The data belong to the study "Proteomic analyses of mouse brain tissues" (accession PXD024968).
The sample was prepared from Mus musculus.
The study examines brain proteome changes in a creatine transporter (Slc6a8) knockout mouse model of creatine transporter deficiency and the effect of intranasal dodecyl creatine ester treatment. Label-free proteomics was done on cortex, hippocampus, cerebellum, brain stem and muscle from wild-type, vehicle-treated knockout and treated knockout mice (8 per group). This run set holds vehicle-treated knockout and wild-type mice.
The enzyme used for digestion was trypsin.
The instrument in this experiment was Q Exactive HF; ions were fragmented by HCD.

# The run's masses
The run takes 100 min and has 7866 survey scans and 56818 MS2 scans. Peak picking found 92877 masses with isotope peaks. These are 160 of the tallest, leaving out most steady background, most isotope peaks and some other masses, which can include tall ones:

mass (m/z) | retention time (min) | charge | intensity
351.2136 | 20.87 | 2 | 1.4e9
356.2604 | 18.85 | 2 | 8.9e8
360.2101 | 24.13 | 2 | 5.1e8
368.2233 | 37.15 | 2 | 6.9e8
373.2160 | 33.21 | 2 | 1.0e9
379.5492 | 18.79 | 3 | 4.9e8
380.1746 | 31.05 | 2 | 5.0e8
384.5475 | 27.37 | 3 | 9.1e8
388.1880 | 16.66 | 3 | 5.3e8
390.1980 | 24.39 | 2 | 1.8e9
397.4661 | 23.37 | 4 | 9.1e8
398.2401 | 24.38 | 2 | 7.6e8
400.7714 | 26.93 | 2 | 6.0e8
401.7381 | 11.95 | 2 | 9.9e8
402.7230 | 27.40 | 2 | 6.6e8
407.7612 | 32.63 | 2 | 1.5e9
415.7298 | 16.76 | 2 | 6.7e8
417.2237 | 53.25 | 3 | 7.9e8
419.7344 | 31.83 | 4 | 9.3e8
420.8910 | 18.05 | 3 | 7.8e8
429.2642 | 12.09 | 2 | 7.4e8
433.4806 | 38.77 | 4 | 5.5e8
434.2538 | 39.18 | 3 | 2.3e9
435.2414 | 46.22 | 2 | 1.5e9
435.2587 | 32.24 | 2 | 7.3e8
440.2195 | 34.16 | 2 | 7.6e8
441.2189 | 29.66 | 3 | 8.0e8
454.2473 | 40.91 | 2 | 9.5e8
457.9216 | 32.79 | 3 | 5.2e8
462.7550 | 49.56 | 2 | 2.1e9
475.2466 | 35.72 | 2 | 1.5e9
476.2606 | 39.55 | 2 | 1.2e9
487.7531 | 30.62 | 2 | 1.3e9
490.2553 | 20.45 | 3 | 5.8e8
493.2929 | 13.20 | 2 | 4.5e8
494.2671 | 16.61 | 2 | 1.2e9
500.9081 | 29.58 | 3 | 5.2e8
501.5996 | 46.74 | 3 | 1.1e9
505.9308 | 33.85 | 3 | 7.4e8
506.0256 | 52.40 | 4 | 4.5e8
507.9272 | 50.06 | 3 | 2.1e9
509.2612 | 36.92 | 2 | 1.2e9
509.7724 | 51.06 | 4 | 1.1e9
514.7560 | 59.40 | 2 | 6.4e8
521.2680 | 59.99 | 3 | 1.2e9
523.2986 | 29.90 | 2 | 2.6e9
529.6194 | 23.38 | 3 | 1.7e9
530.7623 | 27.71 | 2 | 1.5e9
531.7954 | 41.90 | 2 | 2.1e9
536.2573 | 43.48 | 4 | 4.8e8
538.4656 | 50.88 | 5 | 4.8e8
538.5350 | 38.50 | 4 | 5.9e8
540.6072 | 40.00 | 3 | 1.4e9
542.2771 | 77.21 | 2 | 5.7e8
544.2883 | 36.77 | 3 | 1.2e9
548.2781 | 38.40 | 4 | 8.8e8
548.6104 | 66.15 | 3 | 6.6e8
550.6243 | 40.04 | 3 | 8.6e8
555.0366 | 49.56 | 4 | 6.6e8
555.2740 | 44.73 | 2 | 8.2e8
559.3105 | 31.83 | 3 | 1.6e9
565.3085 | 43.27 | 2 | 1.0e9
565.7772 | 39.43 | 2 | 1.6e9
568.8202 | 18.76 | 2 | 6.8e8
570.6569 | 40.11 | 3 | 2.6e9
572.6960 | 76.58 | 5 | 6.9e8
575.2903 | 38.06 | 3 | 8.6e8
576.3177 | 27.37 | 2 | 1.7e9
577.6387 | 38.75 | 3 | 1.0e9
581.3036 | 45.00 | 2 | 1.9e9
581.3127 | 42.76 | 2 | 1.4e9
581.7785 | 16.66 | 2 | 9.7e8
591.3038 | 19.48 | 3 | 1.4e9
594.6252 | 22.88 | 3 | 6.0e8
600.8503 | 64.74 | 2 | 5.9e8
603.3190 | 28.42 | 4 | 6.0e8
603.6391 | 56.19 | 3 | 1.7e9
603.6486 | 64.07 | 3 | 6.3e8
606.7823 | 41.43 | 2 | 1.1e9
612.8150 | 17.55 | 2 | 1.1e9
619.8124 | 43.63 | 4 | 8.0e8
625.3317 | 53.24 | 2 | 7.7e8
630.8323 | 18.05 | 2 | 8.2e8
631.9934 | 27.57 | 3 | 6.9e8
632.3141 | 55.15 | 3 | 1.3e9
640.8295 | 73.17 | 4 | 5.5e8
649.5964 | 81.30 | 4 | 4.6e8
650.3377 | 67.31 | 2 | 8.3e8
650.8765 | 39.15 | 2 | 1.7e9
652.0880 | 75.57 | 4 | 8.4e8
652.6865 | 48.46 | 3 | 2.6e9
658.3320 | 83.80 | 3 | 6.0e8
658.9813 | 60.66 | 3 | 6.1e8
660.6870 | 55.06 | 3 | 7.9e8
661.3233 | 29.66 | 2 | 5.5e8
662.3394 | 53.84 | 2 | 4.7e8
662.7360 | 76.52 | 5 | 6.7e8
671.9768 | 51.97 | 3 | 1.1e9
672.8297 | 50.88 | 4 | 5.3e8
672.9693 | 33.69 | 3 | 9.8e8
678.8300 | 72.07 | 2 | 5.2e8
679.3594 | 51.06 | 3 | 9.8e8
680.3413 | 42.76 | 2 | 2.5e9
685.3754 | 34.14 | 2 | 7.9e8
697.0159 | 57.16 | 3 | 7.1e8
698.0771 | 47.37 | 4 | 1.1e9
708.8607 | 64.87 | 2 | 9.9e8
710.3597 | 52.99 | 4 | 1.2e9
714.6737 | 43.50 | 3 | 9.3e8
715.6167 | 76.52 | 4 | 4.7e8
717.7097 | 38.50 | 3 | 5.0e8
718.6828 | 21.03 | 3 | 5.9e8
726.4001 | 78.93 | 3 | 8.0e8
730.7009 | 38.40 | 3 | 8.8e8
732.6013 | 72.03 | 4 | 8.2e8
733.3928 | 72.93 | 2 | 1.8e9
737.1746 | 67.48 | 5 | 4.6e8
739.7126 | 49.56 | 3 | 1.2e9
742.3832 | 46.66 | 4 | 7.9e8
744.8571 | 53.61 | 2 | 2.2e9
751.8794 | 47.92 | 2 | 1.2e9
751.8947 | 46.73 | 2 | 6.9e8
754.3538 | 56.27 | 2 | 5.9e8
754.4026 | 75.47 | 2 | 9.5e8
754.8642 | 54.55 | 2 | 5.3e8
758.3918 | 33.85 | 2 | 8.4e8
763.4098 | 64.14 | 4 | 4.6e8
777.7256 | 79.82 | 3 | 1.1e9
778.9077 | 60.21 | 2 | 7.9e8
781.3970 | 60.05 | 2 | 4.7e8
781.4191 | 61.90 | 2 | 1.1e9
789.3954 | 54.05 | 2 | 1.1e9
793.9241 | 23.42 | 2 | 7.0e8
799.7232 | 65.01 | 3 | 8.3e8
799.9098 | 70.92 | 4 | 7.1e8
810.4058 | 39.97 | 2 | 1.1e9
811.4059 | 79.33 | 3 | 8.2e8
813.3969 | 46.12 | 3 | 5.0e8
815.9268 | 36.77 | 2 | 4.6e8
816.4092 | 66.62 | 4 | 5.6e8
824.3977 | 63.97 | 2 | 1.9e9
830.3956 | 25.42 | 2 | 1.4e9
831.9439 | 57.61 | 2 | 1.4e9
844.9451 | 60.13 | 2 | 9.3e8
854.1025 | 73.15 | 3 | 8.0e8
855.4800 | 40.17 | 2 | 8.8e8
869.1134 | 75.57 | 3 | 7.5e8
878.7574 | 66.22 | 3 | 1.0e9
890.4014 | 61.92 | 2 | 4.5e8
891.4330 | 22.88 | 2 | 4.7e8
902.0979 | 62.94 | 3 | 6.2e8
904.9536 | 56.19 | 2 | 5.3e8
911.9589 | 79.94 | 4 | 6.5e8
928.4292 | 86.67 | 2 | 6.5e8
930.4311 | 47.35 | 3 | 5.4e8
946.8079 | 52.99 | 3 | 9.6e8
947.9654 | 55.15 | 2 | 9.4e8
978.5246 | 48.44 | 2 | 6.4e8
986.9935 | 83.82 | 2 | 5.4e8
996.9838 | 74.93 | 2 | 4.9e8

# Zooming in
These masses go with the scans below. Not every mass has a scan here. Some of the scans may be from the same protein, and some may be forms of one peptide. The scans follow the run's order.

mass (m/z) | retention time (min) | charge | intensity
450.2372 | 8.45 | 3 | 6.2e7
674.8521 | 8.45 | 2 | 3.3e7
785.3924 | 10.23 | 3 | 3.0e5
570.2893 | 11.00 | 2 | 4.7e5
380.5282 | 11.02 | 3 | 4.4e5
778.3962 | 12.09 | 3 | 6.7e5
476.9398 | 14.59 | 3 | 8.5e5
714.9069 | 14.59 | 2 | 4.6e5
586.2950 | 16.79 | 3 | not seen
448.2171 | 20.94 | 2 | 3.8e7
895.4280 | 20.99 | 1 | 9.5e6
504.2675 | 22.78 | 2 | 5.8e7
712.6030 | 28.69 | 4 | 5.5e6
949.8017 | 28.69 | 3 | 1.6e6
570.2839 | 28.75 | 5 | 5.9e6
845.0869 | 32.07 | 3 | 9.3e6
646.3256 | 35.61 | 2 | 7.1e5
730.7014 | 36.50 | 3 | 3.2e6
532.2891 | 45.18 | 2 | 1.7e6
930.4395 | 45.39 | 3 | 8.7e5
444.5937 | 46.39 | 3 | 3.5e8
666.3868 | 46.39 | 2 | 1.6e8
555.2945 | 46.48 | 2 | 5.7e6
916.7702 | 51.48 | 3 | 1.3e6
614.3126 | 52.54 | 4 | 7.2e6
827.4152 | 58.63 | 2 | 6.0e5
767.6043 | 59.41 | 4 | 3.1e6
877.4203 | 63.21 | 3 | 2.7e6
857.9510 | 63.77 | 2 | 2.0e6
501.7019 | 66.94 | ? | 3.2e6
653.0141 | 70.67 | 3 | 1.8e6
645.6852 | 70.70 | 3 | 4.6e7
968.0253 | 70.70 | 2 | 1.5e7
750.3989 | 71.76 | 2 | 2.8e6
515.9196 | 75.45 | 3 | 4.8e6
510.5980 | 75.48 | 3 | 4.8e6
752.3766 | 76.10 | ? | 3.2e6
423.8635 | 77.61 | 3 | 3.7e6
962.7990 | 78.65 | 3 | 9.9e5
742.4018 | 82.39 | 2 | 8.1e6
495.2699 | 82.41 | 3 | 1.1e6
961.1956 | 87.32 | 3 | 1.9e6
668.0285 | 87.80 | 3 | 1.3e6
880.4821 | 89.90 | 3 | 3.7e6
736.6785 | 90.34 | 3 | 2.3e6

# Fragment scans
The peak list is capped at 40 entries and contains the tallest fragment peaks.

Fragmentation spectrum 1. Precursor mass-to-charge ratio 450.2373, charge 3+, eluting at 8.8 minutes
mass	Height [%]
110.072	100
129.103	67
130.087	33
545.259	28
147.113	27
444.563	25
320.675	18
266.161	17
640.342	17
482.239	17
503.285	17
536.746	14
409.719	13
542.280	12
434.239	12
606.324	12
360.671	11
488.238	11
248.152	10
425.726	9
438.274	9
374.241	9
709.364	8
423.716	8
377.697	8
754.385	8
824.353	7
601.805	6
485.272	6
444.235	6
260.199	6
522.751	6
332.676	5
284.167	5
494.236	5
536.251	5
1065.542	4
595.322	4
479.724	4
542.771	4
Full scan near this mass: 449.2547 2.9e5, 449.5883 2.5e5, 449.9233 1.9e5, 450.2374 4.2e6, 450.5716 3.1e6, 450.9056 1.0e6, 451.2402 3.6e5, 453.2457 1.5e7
Top hit: HKTDLNHENLK
P(correct): 99%
Protein: Creatine kinase M-type (Ckm, P07310)
Annotation:
H immonium	110.072
y1-H2O	129.103
y1-NH3	130.087
y1	147.113
b2-H2O	248.152
y2	260.199
b2	266.161
y5²⁺	320.675
y3	374.241
y6²⁺	377.697
b7²⁺	423.716
y7-NH3²⁺	425.726
y7²⁺	434.239
p-H2O³⁺	444.235
p-NH3³⁺	444.563
b8-NH3²⁺	479.724
b4	482.239
y4-H2O	485.272
b8²⁺	488.238
int. LNHE	494.236
y4	503.285
b9-H2O²⁺	536.251
b9-NH3²⁺	536.746
y9²⁺	542.280
b9²⁺	545.259
b5	595.322
b10²⁺	601.805
y10²⁺	606.324
y5	640.342
b6	709.364
y6	754.385
y9-H2O	1065.542

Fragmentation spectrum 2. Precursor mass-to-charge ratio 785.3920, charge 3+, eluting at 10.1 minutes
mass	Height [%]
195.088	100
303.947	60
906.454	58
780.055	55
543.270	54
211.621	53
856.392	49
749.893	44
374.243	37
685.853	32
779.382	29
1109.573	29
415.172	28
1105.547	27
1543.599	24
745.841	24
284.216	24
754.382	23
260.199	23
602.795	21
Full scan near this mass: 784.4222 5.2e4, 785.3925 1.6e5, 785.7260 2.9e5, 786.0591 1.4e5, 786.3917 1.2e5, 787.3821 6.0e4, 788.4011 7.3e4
Top hit: HGGYKPTDKHKTDLNHENLK and a sodium ion in place of a proton (+21.982 Da), position not fixed by the fragments
P(correct): 40%
Not ruled out: something unlisted - 60%
Protein: Creatine kinase M-type (Ckm, P07310), if the peptide is right
Annotation:
b2	195.088
y2	260.199
y3	374.243
b4	415.172
b5	543.270
y11²⁺	685.853
y12²⁺	749.893
y6	754.382
p-H2O³⁺	779.382
b8	856.392
y15²⁺	906.454
y9	1105.547

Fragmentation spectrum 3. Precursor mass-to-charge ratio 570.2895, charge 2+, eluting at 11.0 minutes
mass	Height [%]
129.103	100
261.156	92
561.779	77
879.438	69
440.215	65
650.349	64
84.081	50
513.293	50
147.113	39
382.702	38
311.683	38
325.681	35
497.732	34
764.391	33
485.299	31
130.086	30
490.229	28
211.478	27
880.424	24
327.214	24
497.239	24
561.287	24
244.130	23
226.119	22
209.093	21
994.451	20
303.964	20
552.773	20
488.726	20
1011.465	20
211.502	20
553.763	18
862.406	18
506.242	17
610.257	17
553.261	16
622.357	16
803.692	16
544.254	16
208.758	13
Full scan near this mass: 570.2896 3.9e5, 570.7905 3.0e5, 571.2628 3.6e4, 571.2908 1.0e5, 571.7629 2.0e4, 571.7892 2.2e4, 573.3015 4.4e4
Top hit: RGIWHNDNK
P(correct): 99%
Protein: Creatine kinase M-type (Ckm, P07310) (or a close relative)
Annotation:
K-NH3 immonium	84.081
y1-H2O	129.103
y1-NH3	130.086
y1	147.113
y2-NH3	244.130
y2	261.156
b5²⁺	325.681
b3	327.214
b6²⁺	382.702
b7²⁺	440.215
a4	485.299
b8-NH3²⁺	488.726
y4	490.229
b8²⁺	497.239
b4	513.293
p-H2O²⁺	561.287
p-NH3²⁺	561.779
y5-NH3	610.257
a5	622.357
b5	650.349
b6	764.391
b7-NH3	862.406
b7	879.438

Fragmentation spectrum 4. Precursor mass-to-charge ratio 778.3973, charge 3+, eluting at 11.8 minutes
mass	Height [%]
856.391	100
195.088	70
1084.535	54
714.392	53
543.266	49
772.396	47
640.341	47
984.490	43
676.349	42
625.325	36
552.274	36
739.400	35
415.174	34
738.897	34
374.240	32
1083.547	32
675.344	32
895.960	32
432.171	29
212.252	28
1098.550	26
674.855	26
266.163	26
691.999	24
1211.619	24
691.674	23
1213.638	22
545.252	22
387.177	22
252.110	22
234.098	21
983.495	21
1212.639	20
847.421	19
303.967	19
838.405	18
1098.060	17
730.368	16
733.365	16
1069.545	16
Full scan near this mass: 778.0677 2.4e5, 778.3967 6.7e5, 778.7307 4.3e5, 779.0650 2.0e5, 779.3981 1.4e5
Compared with scan 1, the neutral mass is about 984.48 Da heavier. The peaks in common include that scan's y3 and y5. Moved by the same mass, divided by the ion's charge: that scan's y10²⁺ to 1098.550 (y19²⁺ here).
Top hit: HGGYKPTDKHKTDLN[Deamidated]HENLK
P(correct): 80%
Not ruled out: HGGYKPTDKHKTDLNHENLK picked at isotope +1 - 20%
The extra dalton could be deamidation or an isotope peak.
Protein: Creatine kinase M-type (Ckm, P07310)
Annotation (best match):
b2	195.088
b3-H2O	234.098
b3	252.110
int. KH	266.163
y3	374.240
a4	387.177
b4	415.174
b5	543.266
b10-H2O²⁺	552.274
b11²⁺	625.325
y5	640.341
y11²⁺	675.344
b13²⁺	733.365
y12²⁺	739.400
p-H2O³⁺	772.396
b15-H2O²⁺	838.405
b15²⁺	847.421
b8	856.391
y15²⁺	895.960
y8	983.495
b9	984.490
y9	1084.535
y19²⁺	1098.550
y10	1212.639
y10 isotope	1213.638

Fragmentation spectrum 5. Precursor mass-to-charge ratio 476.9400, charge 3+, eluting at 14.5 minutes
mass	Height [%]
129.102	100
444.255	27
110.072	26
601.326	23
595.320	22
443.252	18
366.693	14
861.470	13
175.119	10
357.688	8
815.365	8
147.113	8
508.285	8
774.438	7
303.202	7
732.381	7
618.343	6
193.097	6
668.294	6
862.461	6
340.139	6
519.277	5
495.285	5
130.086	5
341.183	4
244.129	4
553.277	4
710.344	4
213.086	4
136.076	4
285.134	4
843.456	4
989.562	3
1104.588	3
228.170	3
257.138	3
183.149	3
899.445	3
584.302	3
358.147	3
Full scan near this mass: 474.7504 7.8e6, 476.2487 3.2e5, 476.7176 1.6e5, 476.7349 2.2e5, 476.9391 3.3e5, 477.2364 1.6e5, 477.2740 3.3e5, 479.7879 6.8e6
Top hit: VKPDKSGVVTDGVK
P(correct): 99%
Protein: Electron transfer flavoprotein subunit beta (Etfb, Q9DCW4)
Annotation:
y1-H2O	129.102
y1-NH3	130.086
y1	147.113
b2	228.170
int. SGV	244.129
y3	303.202
int. KPD	341.183
y10²⁺	495.285
y5	519.277
int. PDKSGV	584.302
y12²⁺	601.326
y6	618.343
y8	774.438
y9-H2O	843.456
y9	861.470
y10	989.562
y11	1104.588

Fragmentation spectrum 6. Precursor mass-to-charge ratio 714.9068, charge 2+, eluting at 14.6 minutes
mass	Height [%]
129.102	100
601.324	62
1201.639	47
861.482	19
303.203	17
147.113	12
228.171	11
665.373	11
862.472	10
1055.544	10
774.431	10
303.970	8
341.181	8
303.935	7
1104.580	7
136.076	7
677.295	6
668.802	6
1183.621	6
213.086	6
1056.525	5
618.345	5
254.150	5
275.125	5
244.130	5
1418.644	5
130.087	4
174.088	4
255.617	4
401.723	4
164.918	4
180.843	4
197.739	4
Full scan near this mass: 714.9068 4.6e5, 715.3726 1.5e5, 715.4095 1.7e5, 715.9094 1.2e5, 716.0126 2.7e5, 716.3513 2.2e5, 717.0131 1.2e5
The same neutral mass as scan 5, in a different charge state and at about the same time. Shared peaks include scan 5's b2, y1, y3, y6, y8, y11 and y12²⁺.
Top hit: VKPDKSGVVTDGVK
P(correct): 99%
Protein: Electron transfer flavoprotein subunit beta (Etfb, Q9DCW4)
Annotation:
y1-H2O	129.102
y1-NH3	130.087
y1	147.113
int. PD	213.086
b2	228.171
int. DK	244.130
y3	303.203
int. KPD	341.181
y12²⁺	601.324
y6	618.345
y13²⁺	665.373
y8	774.431
y11	1104.580
b12	1183.621
y12	1201.639

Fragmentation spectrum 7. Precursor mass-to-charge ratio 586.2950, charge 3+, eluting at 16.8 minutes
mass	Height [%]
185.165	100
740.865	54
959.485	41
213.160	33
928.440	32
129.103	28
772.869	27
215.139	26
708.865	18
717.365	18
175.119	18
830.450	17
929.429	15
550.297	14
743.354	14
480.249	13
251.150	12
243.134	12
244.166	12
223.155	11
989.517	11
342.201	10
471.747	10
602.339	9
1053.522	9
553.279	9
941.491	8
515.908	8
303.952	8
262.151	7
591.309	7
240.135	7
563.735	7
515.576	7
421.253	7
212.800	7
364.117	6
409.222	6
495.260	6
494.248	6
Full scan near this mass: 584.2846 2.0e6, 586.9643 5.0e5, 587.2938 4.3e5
Top hit: VISM[Oxidation]EKGGNM[Oxidation]KEVFR
P(correct): 90%
Protein: Creatine kinase M-type (Ckm, P07310)
Annotation:
y1	175.119
a2	185.165
b2	213.160
int. SM[Oxidation]E	364.117
y3	421.253
y13³⁺	515.576
y13³⁺ isotope	515.908
y4	550.297
y10²⁺	591.309
y13-CH4SO²⁺	740.865
y13²⁺	772.869
y9-CH4SO	989.517
y9	1053.522

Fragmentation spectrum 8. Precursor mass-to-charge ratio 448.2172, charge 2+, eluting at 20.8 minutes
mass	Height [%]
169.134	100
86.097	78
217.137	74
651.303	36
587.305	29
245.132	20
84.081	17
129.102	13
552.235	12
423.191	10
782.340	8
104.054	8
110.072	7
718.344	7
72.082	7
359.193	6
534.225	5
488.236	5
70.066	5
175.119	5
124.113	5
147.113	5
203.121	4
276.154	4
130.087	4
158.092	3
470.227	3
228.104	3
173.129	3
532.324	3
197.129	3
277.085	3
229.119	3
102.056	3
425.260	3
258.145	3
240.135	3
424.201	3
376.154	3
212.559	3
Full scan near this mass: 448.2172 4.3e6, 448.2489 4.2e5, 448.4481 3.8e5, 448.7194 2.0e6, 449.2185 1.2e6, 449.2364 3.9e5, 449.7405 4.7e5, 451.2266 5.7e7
Top hit: LMVEM[Oxidation]EK
P(correct): 99%
Protein: Creatine kinase M-type (Ckm, P07310)
Annotation:
V immonium	72.082
K-NH3 immonium	84.081
L/I immonium	86.097
E immonium	102.056
M immonium	104.054
y1-H2O	129.102
y1-NH3	130.087
y1	147.113
a2	217.137
int. VE	229.119
b2	245.132
y2-H2O	258.145
y2	276.154
int. EM[Oxidation]	277.085
y3-CH4SO	359.193
int. VEM[Oxidation]	376.154
y3	423.191
y4-CH4SO	488.236
y4-H2O	534.225
y4	552.235
y5-CH4SO	587.305
y5	651.303
y6-CH4SO	718.344
y6	782.340

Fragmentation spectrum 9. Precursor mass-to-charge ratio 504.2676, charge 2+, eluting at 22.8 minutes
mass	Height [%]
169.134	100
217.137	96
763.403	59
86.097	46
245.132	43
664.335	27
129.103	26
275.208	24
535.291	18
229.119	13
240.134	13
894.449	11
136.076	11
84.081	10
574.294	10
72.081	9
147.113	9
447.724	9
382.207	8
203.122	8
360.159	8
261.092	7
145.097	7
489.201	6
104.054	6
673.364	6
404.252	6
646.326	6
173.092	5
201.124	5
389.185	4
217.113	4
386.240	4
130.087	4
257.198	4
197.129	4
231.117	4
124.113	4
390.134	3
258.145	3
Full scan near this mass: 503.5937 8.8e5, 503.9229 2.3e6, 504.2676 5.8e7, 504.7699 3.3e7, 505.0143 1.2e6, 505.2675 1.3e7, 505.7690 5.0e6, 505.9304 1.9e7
Relative to scan 8, the neutral mass is about 112.10 Da heavier. Recurring here: that scan's b2 and y1. Moved by the same mass: that scan's y3 to 535.291 (y4 here), y4 to 664.335 (y5 here), y5 to 763.403 (y6 here), y6 to 894.449 (y7 here).
Top hit: LMVEMEKK
P(correct): 99%
Protein: Creatine kinase M-type (Ckm, P07310)
Annotation:
V immonium	72.081
K-NH3 immonium	84.081
L/I immonium	86.097
M immonium	104.054
y1-H2O	129.103
y1-NH3	130.087
y1	147.113
int. VE-CO	201.124
int. MV-CO	203.122
a2	217.137
int. VE	229.119
int. MV	231.117
int. EK-H2O	240.134
b2	245.132
y2-H2O	257.198
int. EK	258.145
int. EM	261.092
y2	275.208
int. MVE	360.159
y6²⁺	382.207
y3-H2O	386.240
int. MEK	389.185
int. EME	390.134
y3	404.252
y7²⁺	447.724
int. VEME	489.201
y4	535.291
y5-H2O	646.326
y5	664.335
y6	763.403
y7	894.449

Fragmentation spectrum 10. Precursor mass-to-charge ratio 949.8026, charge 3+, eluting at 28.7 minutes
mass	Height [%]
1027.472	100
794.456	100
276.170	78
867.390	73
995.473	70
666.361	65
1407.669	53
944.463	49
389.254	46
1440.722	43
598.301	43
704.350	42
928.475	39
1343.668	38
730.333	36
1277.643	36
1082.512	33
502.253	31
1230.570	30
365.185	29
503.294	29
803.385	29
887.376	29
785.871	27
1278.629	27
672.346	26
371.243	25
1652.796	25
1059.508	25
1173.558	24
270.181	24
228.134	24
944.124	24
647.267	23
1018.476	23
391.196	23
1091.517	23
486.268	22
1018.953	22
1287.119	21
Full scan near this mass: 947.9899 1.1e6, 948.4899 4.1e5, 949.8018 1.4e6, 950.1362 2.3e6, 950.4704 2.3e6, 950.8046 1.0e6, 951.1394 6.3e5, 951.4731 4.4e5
Top hit: FKLNYKPQEEYPDLSKHNNHM[Oxidation]AK
P(correct): 99%
Protein: Creatine kinase M-type (Ckm, P07310)
Annotation:
int. LN	228.134
b2	276.170
y3	365.185
b3-H2O	371.243
b3	389.254
int. LNY	391.196
b4-NH3	486.268
y4	502.253
b4	503.294
y10²⁺	598.301
int. PQEEY	647.267
b5	666.361
y12-CH4SO²⁺	672.346
y12²⁺	704.350
y6	730.333
y13²⁺	785.871
b6	794.456
y7-CH4SO	803.385
y7	867.390
p-NH3³⁺	944.124
p-NH3³⁺ isotope	944.463
y8	995.473
y17-H2O²⁺	1018.476
y17-NH3²⁺	1018.953
y17²⁺	1027.472
y9	1082.512
y18²⁺	1091.517
b19²⁺	1173.558
b10	1277.643
y12	1407.669
b11	1440.722
b13	1652.796

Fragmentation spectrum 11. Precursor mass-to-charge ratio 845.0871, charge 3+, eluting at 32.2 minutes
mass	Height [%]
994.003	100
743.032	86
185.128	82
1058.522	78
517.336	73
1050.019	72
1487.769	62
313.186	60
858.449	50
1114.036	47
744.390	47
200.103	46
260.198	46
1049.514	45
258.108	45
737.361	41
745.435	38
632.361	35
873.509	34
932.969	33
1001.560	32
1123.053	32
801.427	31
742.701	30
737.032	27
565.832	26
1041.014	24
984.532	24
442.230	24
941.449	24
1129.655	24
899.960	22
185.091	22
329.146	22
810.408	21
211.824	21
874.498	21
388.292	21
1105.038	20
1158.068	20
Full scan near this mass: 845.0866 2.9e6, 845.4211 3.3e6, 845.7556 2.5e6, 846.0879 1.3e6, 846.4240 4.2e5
Top hit: no reliable match

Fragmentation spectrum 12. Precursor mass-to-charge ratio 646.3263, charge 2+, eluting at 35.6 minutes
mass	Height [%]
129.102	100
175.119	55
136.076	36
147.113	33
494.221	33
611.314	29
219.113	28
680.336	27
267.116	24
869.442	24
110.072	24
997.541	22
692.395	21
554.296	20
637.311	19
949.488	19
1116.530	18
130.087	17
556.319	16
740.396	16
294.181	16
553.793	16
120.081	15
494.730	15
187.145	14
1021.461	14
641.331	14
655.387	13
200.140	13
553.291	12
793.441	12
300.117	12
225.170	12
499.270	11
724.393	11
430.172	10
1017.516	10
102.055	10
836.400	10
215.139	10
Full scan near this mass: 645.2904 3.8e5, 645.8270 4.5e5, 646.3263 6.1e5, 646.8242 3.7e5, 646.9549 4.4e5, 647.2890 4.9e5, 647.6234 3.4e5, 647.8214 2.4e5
Top hit: YMKEVSPYFK
P(correct): 90%
Protein: Alpha-1-syntrophin (Snta1, Q61234)
Annotation:
E immonium	102.055
F immonium	120.081
y1-H2O	129.102
y1-NH3	130.087
Y immonium	136.076
y1	147.113
a2	267.116
y2	294.181
y8²⁺	499.270
y4	554.296
p-H2O²⁺	637.311
y5	641.331
y6	740.396
y7	869.442
y8	997.541

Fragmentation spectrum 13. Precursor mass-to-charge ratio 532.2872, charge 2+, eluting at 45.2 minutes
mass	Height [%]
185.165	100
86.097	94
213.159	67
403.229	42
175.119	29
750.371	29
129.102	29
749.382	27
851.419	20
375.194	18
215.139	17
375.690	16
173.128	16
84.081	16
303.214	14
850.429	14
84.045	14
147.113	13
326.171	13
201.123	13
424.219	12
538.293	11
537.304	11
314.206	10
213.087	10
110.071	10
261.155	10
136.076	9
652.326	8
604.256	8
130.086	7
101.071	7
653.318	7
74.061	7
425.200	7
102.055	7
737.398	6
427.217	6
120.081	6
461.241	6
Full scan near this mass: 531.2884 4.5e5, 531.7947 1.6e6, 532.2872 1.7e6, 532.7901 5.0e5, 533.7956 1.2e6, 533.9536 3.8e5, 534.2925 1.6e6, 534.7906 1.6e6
Top hit: VLTPDLYN[Deamidated]K
P(correct): 50%
Not ruled out: something unlisted - 50%
Protein: Creatine kinase M-type (Ckm, P07310), if the peptide is right
Annotation:
T immonium	74.061
K-NH3 immonium	84.081
L/I immonium	86.097
y1-H2O	129.102
y1-NH3	130.086
Y immonium	136.076
y1	147.113
a2	185.165
int. PD	213.087
b2	213.159
int. LT	215.139
b3	314.206
int. PDL	326.171
y6²⁺	375.690
y3	425.200
int. LTPD	427.217
y4	538.293
y5	653.318
y6	750.371
y7	851.419

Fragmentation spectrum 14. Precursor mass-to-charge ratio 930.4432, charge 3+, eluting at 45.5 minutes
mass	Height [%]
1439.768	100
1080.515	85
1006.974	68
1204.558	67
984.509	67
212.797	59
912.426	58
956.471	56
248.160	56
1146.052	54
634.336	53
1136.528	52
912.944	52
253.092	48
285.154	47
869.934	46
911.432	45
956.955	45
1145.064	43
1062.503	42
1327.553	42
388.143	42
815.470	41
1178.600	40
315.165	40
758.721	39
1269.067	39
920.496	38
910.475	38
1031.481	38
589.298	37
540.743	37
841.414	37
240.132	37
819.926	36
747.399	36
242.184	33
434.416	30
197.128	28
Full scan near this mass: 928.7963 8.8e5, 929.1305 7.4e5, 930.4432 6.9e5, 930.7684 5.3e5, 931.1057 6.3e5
Top hit: SENGLEFTSSGSANTETTKVN[Deamidated]GSLETK
P(correct): 80%
Not ruled out: SENGLEFTSSGSAN[Deamidated]TETTKVNGSLETK - 5%
The site of the modification is ambiguous.
Protein: Non-selective voltage-gated ion channel VDAC1 (Vdac1, Q60932)
Annotation (best match):
y2	248.160
int. NGL	285.154
b4	388.143
y6	634.336
y18²⁺	912.944
y19²⁺	956.471
y20²⁺	1006.974
y21²⁺	1080.515
y22-NH3²⁺	1136.528

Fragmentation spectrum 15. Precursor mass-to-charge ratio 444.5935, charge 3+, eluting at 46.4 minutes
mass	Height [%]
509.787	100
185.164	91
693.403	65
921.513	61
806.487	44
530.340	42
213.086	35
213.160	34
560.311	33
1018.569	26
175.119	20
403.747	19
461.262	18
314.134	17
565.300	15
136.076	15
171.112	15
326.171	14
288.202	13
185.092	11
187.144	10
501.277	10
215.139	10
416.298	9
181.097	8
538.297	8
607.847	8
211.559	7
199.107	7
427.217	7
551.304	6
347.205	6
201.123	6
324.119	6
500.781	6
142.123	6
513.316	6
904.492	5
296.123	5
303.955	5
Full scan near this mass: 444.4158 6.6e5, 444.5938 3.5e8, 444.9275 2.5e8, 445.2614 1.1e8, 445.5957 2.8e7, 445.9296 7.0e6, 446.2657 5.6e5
Top hit: VLTPDLYNKLR
P(correct): 99%
Protein: Creatine kinase M-type (Ckm, P07310)
Annotation:
Y immonium	136.076
int. TP-CO	171.112
y1	175.119
int. TP-H2O	181.097
int. PD-CO	185.092
a2	185.164
int. LT-CO	187.144
int. TP	199.107
int. PD	213.086
b2	213.160
int. LT	215.139
y2	288.202
int. TPD-H2O	296.123
int. TPD	314.134
int. PDL	326.171
y5²⁺	347.205
y6²⁺	403.747
y3	416.298
int. LTPD	427.217
y7²⁺	461.262
y8-H2O²⁺	500.781
y8-NH3²⁺	501.277
y8²⁺	509.787
y4-NH3	513.316
y4	530.340
y9-H2O²⁺	551.304
y9²⁺	560.311
y10-H2O²⁺	607.847
y5	693.403
y6	806.487
y7-NH3	904.492
y7	921.513
y8	1018.569

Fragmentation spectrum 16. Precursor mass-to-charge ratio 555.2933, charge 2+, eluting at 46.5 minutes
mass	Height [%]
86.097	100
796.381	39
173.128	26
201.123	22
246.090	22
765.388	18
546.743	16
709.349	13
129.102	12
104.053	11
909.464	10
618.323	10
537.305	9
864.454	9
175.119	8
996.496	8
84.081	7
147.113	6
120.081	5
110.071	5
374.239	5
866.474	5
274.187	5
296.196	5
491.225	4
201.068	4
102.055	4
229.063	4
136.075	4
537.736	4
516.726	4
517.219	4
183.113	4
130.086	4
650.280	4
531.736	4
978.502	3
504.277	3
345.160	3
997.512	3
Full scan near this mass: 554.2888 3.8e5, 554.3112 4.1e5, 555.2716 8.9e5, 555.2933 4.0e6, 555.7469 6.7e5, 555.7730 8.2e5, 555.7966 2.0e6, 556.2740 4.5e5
Top hit: LSISGDYNLK
P(correct): 99%
Protein: Alpha-1-antitrypsin 1-2 (Serpina1b, P22599)
Annotation:
K-NH3 immonium	84.081
L/I immonium	86.097
y1-H2O	129.102
y1-NH3	130.086
Y immonium	136.075
y1	147.113
a2	173.128
b2-H2O	183.113
b2	201.123
b3-H2O	296.196
y3	374.239
y4	537.305
y6	709.349
y7	796.381
y8	909.464
y9	996.496
Another precursor seems to contribute: MNVFNTEVR (2+), giving y1 175.119, b2 246.090, y2 274.187, b3 345.160, y4 504.277, y5 618.323, y6 765.388, y7 864.454, y8 978.502

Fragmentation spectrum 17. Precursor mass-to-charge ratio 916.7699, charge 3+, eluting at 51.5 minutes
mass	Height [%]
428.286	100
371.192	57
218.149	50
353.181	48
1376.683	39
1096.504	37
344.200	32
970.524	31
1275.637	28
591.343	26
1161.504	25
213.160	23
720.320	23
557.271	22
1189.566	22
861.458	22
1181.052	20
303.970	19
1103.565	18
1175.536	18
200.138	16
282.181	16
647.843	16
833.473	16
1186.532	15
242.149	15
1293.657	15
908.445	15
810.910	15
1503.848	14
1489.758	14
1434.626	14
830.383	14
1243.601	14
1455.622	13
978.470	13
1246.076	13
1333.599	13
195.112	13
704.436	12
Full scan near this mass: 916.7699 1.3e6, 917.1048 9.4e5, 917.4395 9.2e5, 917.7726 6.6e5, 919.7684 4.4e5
Top hit: [Acetyl]-AKEWGYASHNGPDHWHELYPIAK
P(correct): 99%
Protein: Carbonic anhydrase 3 (Ca3, P16015)
Annotation:
y2-H2O	200.138
y2	218.149
b2	242.149
int. PIA	282.181
b3-H2O	353.181
b3	371.192
y4	428.286
b4	557.271
y5	591.343
y6	704.436
b7-H2O	830.383
y7	833.473
y8	970.524
y19²⁺	1096.504
y20-NH3²⁺	1181.052
b10	1186.532
y20²⁺	1189.566
y10	1293.657
b13	1455.622

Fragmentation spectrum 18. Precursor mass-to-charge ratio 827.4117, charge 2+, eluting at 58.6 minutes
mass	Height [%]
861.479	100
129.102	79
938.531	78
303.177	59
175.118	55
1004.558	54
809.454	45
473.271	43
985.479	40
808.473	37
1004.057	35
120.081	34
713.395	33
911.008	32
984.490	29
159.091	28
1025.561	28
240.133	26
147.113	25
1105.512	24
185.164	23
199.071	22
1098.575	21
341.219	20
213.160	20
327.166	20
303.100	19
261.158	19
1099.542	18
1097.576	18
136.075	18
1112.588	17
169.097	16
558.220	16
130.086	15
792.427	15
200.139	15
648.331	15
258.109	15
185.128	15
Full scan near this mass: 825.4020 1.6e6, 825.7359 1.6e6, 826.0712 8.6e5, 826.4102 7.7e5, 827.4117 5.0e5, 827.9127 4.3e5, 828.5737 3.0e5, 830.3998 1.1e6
Top hit: [Acetyl]-MESPAASPPASLPQTK
P(correct): 90%
Protein: Dual specificity mitogen-activated protein kinase kinase 3 (Map2k3, O09110)
Annotation:
y1-H2O	129.102
y1-NH3	130.086
y1	147.113
b2	303.100
y4	473.271
b5	558.220
y9	938.531
y10	1025.561

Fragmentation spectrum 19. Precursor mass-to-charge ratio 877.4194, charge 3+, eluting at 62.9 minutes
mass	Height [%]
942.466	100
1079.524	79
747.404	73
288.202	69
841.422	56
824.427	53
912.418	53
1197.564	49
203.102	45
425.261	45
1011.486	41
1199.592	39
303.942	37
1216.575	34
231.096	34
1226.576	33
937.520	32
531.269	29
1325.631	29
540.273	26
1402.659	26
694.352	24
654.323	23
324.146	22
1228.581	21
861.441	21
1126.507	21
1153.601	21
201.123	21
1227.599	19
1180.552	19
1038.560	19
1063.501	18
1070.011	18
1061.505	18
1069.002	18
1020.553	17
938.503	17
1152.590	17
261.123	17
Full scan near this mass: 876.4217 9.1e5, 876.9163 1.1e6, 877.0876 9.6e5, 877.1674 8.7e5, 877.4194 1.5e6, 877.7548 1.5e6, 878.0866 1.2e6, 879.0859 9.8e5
Top hit: GIWHNDNKSFLVWVNEEDHLR with a sodium ion in place of a proton (+21.982 Da); the site is not settled
P(correct): 40%
Not ruled out: something unlisted - 60%
Protein: Creatine kinase M-type (Ckm, P07310), if the peptide is right
Annotation:
y2	288.202
y3	425.261
y7	912.418
y8	1011.486
y17²⁺	1069.002
y9	1197.564
b20²⁺	1228.581

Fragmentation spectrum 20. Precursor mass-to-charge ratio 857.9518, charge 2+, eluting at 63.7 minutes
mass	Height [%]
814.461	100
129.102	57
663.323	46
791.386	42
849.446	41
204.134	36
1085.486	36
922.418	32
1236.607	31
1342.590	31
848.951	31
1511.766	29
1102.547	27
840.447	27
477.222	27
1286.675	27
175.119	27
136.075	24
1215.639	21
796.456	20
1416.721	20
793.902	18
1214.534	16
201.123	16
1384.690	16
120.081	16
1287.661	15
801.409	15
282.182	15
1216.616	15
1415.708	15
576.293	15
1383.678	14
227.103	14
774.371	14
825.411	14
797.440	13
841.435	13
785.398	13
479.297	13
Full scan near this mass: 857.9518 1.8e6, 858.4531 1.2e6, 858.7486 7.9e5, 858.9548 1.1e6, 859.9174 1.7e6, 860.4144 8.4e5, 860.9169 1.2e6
Top hit: LSVEALNSLTGEFKGK with a sodium ion in place of a proton (+21.982 Da) (unlocalised)
P(correct): 90%
Protein: Creatine kinase M-type (Ckm, P07310)
Annotation:
F immonium	120.081
y1-H2O	129.102
b2	201.123
y2	204.134
b3-H2O	282.182
y4	479.297
y15²⁺	801.409
p-H2O²⁺	848.951
p-NH3²⁺	849.446
y10	1102.547
y11	1215.639
b12	1236.607
y12	1286.675
b13	1383.678
b13 isotope	1384.690
y13	1415.708
y13 isotope	1416.721
b14	1511.766

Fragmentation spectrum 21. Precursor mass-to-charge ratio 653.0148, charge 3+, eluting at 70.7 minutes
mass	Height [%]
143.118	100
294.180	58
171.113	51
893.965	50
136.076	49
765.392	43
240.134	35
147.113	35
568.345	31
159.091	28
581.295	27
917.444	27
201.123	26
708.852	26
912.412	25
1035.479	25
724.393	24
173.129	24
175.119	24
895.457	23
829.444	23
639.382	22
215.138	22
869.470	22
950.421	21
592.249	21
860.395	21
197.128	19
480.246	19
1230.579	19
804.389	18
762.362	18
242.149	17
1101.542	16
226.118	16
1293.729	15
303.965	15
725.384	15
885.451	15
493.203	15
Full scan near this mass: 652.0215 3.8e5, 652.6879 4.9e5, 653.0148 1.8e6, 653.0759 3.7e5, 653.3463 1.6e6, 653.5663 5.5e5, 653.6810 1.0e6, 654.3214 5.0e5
Top hit: AVEKLSVEALNSLTGEFK and a sodium ion in place of a proton (+21.982 Da), position not fixed by the fragments
P(correct): 90%
Protein: Creatine kinase M-type (Ckm, P07310)
Annotation:
a2	143.118
y1	147.113
b2	171.113
int. LS-CO	173.129
int. LT-H2O	197.128
int. LS	201.123
int. LT	215.138
y2	294.180
y4	480.246
y5	581.295
y13²⁺	708.852
y14²⁺	765.392
y15²⁺	829.444
y16-NH3²⁺	885.451
y16²⁺	893.965
y8	895.457
y11	1230.579

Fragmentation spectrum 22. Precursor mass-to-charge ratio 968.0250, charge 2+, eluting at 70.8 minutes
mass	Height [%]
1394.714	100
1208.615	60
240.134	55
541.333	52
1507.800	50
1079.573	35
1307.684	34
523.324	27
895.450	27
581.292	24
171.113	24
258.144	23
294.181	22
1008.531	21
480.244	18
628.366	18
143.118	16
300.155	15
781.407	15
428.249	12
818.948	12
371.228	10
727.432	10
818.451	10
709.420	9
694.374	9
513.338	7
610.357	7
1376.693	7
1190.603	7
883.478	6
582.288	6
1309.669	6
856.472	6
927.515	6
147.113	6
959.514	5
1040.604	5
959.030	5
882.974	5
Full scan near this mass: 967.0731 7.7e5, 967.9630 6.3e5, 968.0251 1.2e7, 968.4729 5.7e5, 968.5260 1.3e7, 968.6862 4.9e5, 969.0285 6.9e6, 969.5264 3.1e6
Against scan 21, this peptide measures about 21.99 Da lighter. The peaks in common include scan 21's b2, y1, y2, y4, y5 and y8. Shifted by that mass, divided by the ion's charge: that scan's y11 to 1208.615, y15²⁺ to 818.451, y16²⁺ to 882.974.
Top hit: AVEKLSVEALNSLTGEFK
P(correct): 99%
Protein: Creatine kinase M-type (Ckm, P07310)
Annotation:
a2	143.118
y1	147.113
b2	171.113
int. EK-H2O	240.134
int. EK	258.144
y2	294.181
b3	300.155
int. EKL	371.228
b4	428.249
y4	480.244
a5	513.338
b5-H2O	523.324
b5	541.333
y5	581.292
b6-H2O	610.357
b6	628.366
y6	694.374
b7-H2O	709.420
b7	727.432
y7	781.407
y15²⁺	818.451
y15²⁺ isotope	818.948
b8	856.472
y16²⁺	882.974
y16²⁺ isotope	883.478
y8	895.450
b9	927.515
p-NH3²⁺	959.514
y9	1008.531
b10	1040.604
y10	1079.573
y11-H2O	1190.603
y11	1208.615
y12	1307.684
y13-H2O	1376.693
y13	1394.714
y14	1507.800

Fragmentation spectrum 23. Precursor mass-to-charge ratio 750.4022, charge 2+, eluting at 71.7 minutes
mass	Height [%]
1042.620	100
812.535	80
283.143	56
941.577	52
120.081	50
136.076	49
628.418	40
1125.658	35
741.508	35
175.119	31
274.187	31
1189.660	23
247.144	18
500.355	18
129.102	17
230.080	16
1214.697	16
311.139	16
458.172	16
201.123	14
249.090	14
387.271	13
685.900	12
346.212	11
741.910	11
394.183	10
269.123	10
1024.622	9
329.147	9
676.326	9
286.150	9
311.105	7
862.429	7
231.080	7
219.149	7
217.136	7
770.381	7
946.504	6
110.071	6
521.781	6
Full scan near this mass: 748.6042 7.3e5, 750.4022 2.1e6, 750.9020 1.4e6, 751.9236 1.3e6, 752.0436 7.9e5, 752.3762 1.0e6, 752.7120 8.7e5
Top hit: FYM[Oxidation]TEAIQLIVR
P(correct): 99%
Protein: Phosphoglucomutase-1 (Pgm1, Q9D0F9)
Annotation:
F immonium	120.081
Y immonium	136.076
y1	175.119
int. M[Oxidation]T-H2O	231.080
int. M[Oxidation]T	249.090
y2	274.187
a2	283.143
int. YM[Oxidation]	311.105
b2	311.139
y3	387.271
b3	458.172
y4	500.355
y5	628.418
y7	812.535
y8	941.577
y9-H2O	1024.622
y9	1042.620
y10-CH4SO	1125.658
y10	1189.660

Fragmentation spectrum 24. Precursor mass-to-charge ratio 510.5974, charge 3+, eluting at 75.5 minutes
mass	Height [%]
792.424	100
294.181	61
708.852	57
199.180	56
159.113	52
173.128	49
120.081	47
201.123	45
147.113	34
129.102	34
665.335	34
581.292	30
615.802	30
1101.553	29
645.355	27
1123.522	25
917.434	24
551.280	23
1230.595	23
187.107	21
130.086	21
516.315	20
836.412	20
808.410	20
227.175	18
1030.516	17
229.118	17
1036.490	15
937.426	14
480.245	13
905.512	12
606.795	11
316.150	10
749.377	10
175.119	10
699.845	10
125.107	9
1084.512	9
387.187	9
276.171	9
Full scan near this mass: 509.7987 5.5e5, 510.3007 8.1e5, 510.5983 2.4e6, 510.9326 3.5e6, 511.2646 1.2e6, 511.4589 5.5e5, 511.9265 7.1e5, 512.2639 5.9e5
Top hit: unknown

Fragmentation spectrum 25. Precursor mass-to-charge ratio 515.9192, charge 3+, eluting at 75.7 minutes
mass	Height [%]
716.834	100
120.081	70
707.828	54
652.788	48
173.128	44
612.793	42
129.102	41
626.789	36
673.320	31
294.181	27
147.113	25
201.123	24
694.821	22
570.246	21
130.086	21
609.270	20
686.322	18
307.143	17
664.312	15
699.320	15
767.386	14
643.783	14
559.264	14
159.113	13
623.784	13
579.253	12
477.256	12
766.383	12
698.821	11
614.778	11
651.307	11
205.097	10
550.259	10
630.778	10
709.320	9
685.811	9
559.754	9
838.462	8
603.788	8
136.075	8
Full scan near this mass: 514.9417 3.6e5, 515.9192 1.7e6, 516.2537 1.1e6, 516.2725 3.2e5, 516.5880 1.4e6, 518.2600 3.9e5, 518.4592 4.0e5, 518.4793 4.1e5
Top hit: LSVEALNSLTGEFK plus a calcium ion in place of two protons (+37.947 Da), site not determined
P(correct): 40%
Not ruled out: something unlisted - 60%
Protein: Creatine kinase M-type (Ckm, P07310), if the peptide is right
Annotation:
F immonium	120.081
y1-H2O	129.102
y1-NH3	130.086
y1	147.113
a2	173.128
b2	201.123
y2	294.181
y11-H2O²⁺	614.778
y11²⁺	623.784
b6	651.307
y12-H2O²⁺	664.312
y12²⁺	673.320
y13-H2O²⁺	707.828
y13²⁺	716.834

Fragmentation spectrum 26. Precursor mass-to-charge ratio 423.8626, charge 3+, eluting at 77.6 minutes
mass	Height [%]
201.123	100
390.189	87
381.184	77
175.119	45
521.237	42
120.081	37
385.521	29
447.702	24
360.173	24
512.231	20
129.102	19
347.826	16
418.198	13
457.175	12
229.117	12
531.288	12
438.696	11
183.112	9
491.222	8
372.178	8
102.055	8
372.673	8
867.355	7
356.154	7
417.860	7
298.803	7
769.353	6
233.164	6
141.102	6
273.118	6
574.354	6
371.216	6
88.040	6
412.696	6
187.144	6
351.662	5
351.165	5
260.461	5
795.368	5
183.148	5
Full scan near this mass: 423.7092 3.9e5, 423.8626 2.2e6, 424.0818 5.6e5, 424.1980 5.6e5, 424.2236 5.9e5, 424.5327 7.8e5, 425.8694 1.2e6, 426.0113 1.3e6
Top hit: DLFDPIIQDR with a calcium ion in place of two protons (+37.947 Da); the site is not settled
P(correct): 90%
Protein: Creatine kinase M-type (Ckm, P07310)
Annotation:
a1	88.040
F immonium	120.081
y1	175.119
a2	201.123
b2	229.117
y2-NH3	273.118
y7³⁺	298.803
y8³⁺	347.826
y6²⁺	371.216
y9³⁺	385.521
p-H2O³⁺	417.860
y7-H2O²⁺	438.696
y7²⁺	447.702
y8-H2O²⁺	512.231
y8²⁺	521.237
y4	531.288

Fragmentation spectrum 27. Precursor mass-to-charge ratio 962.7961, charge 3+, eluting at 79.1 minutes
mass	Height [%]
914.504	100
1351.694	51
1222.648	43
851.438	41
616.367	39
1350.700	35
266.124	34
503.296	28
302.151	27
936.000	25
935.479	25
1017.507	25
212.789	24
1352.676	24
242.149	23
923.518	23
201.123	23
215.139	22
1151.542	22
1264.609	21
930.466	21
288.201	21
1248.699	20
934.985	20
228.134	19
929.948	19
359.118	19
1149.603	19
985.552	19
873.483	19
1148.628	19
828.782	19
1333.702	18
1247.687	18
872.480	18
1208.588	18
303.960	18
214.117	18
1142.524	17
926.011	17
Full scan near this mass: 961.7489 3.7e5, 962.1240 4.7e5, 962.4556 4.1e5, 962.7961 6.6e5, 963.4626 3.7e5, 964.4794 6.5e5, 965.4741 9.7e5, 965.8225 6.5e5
Top hit: AGHPFM[Oxidation]WNEHLGYVLTCPSNLGTGLR
P(correct): 50%
Not ruled out: AGHPFMW[Oxidation]NEHLGYVLTCPSNLGTGLR - 5%; something unlisted - 45%
The site of the modification is ambiguous.
Protein: Creatine kinase M-type (Ckm, P07310), if the peptide is right
Annotation (best match):
b3	266.124
y2	288.201
y5	503.296
y6	616.367
y9	914.504
y10	1017.507

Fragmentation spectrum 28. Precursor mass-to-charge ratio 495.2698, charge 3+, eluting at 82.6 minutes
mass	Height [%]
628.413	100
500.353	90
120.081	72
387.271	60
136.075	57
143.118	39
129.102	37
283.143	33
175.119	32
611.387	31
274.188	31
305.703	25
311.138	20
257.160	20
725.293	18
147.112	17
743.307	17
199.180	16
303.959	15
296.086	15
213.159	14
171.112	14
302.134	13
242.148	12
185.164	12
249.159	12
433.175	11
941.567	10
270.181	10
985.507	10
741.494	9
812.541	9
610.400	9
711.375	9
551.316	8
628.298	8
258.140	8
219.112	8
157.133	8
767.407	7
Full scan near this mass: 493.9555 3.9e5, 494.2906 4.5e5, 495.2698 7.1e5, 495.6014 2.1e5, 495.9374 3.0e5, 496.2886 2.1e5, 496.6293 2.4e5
Against scan 23, the neutral mass is about 16.00 Da lighter. Recurring here: that scan's b2, y1, y2, y3, y4, y5, y7 and y8.
Top hit: FYMTEAIQLIVR
P(correct): 99%
Protein: Phosphoglucomutase-1 (Pgm1, Q9D0F9)
Annotation:
F immonium	120.081
Y immonium	136.075
y1	175.119
int. IV-CO	185.164
int. IV	213.159
int. IQ	242.148
y2-NH3	257.160
y2	274.188
a2	283.143
int. TEA	302.134
b2	311.138
y3	387.271
int. MTEA	433.175
y4	500.353
y5-NH3	611.387
y5	628.413
b6-H2O	725.293
y6	741.494
b6	743.307
y7	812.541
y8	941.567

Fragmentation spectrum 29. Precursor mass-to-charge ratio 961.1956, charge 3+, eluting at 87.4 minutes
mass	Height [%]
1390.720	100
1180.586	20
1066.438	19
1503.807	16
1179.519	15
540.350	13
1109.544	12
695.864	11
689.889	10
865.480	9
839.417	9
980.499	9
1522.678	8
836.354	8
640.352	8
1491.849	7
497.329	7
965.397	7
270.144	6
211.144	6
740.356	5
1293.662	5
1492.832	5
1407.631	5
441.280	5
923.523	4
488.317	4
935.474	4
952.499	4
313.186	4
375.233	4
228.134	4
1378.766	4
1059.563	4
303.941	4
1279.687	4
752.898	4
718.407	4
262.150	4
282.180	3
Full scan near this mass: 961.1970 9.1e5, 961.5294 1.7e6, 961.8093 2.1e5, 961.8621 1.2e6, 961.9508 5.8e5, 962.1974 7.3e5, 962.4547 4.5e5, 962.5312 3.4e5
Top hit: LAQKVPTANLENVLPLAEDFTEILSR
P(correct): 99%
Protein: Vitamin D-binding protein (Gc, P21614)
Annotation:
int. LP	211.144
int. NL	228.134
y2	262.150
int. PTA	270.144
int. PLA	282.180
b3	313.186
y3	375.233
b4	441.280
y4	488.317
b5	540.350
b12²⁺	640.352
b13²⁺	689.889
y12²⁺	695.864
y6	718.407
y7	865.480
b9	923.523
y8	980.499
y9	1109.544
y10	1180.586
b12	1279.687
y11	1293.662
b13	1378.766
y12	1390.720
b14	1491.849
y13	1503.807

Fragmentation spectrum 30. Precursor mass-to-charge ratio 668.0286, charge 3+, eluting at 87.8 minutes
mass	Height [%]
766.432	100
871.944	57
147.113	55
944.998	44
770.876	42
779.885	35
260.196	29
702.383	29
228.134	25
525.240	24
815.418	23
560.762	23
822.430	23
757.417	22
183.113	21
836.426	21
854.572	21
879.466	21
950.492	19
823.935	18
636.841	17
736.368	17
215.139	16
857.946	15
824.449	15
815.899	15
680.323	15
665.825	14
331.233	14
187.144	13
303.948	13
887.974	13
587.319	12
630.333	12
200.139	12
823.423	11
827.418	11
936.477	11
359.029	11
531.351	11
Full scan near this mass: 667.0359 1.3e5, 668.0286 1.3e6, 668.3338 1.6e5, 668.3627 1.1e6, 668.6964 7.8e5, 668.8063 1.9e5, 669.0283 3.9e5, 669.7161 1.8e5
Top hit: INQDPQVMLAPLISIALK with a calcium ion in place of two protons (+37.947 Da) (unlocalised)
P(correct): 40%
Not ruled out: something unlisted - 60%
Protein: Phosphoglucomutase-1 (Pgm1, Q9D0F9), if the peptide is right
Annotation:
y1	147.113
a2	200.139
b2	228.134
y2	260.196
y3	331.233
y5	531.351
y17³⁺	630.333
y8	854.572
y16-NH3²⁺	879.466
y16²⁺	887.974
y17-NH3²⁺	936.477
y17²⁺	944.998

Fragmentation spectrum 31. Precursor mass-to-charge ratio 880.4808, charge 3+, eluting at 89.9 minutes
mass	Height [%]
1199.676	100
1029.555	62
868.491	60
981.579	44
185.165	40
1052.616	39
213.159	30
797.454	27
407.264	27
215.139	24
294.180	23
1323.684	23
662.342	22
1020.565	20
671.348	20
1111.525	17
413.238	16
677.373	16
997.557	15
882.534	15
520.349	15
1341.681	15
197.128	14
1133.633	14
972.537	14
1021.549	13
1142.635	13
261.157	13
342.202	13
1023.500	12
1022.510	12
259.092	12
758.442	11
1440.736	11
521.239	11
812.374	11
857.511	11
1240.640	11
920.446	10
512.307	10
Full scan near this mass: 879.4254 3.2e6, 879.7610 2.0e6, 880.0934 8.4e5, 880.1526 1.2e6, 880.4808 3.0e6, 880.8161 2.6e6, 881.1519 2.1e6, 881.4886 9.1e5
Top hit: IVEAVKELDQDTVFALANYILFK
P(correct): 99%
Protein: Alpha-1-antitrypsin 1-2 (Serpina1b, P22599)
Annotation:
a2	185.165
b2	213.159
int. LF	261.157
y2	294.180
b3	342.202
y3	407.264
b4	413.238
b5	512.307
y4	520.349
b12-H2O²⁺	662.342
b12²⁺	671.348
y6	797.454
y7	868.491
b8	882.534
y8	981.579
b9	997.557
y9	1052.616
y10	1199.676
b11	1240.640
b12-H2O	1323.684
b12	1341.681

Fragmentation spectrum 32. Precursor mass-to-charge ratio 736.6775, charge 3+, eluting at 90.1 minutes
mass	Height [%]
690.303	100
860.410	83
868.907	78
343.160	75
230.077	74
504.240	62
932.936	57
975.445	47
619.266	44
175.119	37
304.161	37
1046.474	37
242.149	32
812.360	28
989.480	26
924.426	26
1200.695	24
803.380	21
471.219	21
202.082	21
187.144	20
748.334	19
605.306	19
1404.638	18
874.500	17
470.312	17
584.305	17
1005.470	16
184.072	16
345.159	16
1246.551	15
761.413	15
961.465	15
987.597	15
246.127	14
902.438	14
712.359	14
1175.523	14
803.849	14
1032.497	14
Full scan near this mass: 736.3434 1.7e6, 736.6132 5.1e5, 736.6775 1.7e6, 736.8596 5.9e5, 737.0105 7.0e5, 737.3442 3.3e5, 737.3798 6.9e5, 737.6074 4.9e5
Top hit: MAAGKASGESEEASPSLTAEER
P(correct): 35%
Not ruled out: something unlisted - 65%
Protein: Lysine-specific demethylase 6A (Kdm6a, O70546), if the peptide is right
Annotation:
y1	175.119
a3	246.127
y2	304.161
y4	504.240
y9	989.480

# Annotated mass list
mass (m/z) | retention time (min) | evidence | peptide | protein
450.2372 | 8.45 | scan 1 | HKTDLNHENLK | Ckm
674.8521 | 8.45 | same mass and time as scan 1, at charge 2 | HKTDLNHENLK | Ckm
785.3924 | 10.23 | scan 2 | HGGYKPTDKHKTDLNHENLK with a sodium ion in place of a proton (+21.982 Da); the site is not settled (only a guess) | Ckm, if the peptide is right
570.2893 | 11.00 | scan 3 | RGIWHNDNK | Ckm (or a close relative)
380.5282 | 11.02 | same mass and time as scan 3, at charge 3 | RGIWHNDNK | Ckm (or a close relative)
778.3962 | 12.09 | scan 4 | HGGYKPTDKHKTDLN[Deamidated]HENLK (uncertain) | Ckm
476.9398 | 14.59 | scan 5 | VKPDKSGVVTDGVK | Etfb
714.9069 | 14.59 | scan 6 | VKPDKSGVVTDGVK | Etfb
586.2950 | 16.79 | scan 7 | VISM[Oxidation]EKGGNM[Oxidation]KEVFR | Ckm
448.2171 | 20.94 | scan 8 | LMVEM[Oxidation]EK | Ckm
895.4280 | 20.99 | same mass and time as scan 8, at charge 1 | LMVEM[Oxidation]EK | Ckm
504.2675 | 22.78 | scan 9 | LMVEMEKK | Ckm
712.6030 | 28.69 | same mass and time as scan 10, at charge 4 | FKLNYKPQEEYPDLSKHNNHM[Oxidation]AK | Ckm
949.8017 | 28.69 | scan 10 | FKLNYKPQEEYPDLSKHNNHM[Oxidation]AK | Ckm
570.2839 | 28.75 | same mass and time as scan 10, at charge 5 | FKLNYKPQEEYPDLSKHNNHM[Oxidation]AK | Ckm
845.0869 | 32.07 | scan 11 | unknown | -
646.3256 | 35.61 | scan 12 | YMKEVSPYFK | Snta1
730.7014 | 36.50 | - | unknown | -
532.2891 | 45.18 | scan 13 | VLTPDLYN[Deamidated]K (uncertain) | Ckm, if the peptide is right
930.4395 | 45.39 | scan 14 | SENGLEFTSSGSANTETTKVN[Deamidated]GSLETK (site uncertain) | Vdac1
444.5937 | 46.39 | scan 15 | VLTPDLYNKLR | Ckm
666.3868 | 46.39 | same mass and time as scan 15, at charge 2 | VLTPDLYNKLR | Ckm
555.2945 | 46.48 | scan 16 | LSISGDYNLK | Serpina1b
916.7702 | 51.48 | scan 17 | [Acetyl]-AKEWGYASHNGPDHWHELYPIAK | Ca3
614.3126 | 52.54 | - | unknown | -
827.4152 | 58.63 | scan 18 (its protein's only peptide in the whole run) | [Acetyl]-MESPAASPPASLPQTK | Map2k3 (rests on one peptide)
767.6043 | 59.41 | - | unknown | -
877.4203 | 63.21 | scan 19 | GIWHNDNKSFLVWVNEEDHLR and a sodium ion in place of a proton (+21.982 Da), position not fixed by the fragments (only a guess) | Ckm, if the peptide is right
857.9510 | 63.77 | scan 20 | LSVEALNSLTGEFKGK + a sodium ion in place of a proton (+21.982 Da) (site open) | Ckm
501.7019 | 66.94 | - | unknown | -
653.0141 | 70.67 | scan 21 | AVEKLSVEALNSLTGEFK with a sodium ion in place of a proton (+21.982 Da) (unlocalised) | Ckm
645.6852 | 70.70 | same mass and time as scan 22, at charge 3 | AVEKLSVEALNSLTGEFK | Ckm
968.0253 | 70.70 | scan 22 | AVEKLSVEALNSLTGEFK | Ckm
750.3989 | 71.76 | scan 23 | FYM[Oxidation]TEAIQLIVR | Pgm1
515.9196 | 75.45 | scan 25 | LSVEALNSLTGEFK, carrying a calcium ion in place of two protons (+37.947 Da) at an undetermined site (only a guess) | Ckm, if the peptide is right
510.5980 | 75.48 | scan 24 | unknown | -
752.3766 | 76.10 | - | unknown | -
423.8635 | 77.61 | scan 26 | DLFDPIIQDR plus a calcium ion in place of two protons (+37.947 Da), site not determined | Ckm
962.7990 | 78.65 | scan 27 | AGHPFM[Oxidation]WNEHLGYVLTCPSNLGTGLR (uncertain) | Ckm, if the peptide is right
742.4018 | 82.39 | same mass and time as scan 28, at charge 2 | FYMTEAIQLIVR | Pgm1
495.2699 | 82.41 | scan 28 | FYMTEAIQLIVR | Pgm1
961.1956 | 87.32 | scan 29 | LAQKVPTANLENVLPLAEDFTEILSR | Gc
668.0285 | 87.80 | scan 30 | INQDPQVMLAPLISIALK with a calcium ion in place of two protons (+37.947 Da) (unlocalised) (only a guess) | Pgm1, if the peptide is right
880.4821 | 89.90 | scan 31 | IVEAVKELDQDTVFALANYILFK | Serpina1b
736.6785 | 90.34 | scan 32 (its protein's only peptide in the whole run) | MAAGKASGESEEASPSLTAEER (only a guess) | Kdm6a, if the peptide is right (rests on one peptide)

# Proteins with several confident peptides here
- Scans 1, 3, 4, 7, 8, 9, 10, 15, 20, 21, 22 and 26: 11 peptides of Creatine kinase M-type (Ckm, P07310). These scans cover residues 10-43, 87-116, 153-172, 215-223, 237-251 and 359-366 of its 381 residues. 1 of the peptides could also come from a close relative. Scans 2, 13, 19, 25 and 27 may belong here too.
- Scans 16 and 31: 2 peptides of Alpha-1-antitrypsin 1-2 (Serpina1b, P22599). These scans cover residues 187-209 and 309-318 of its 413 residues.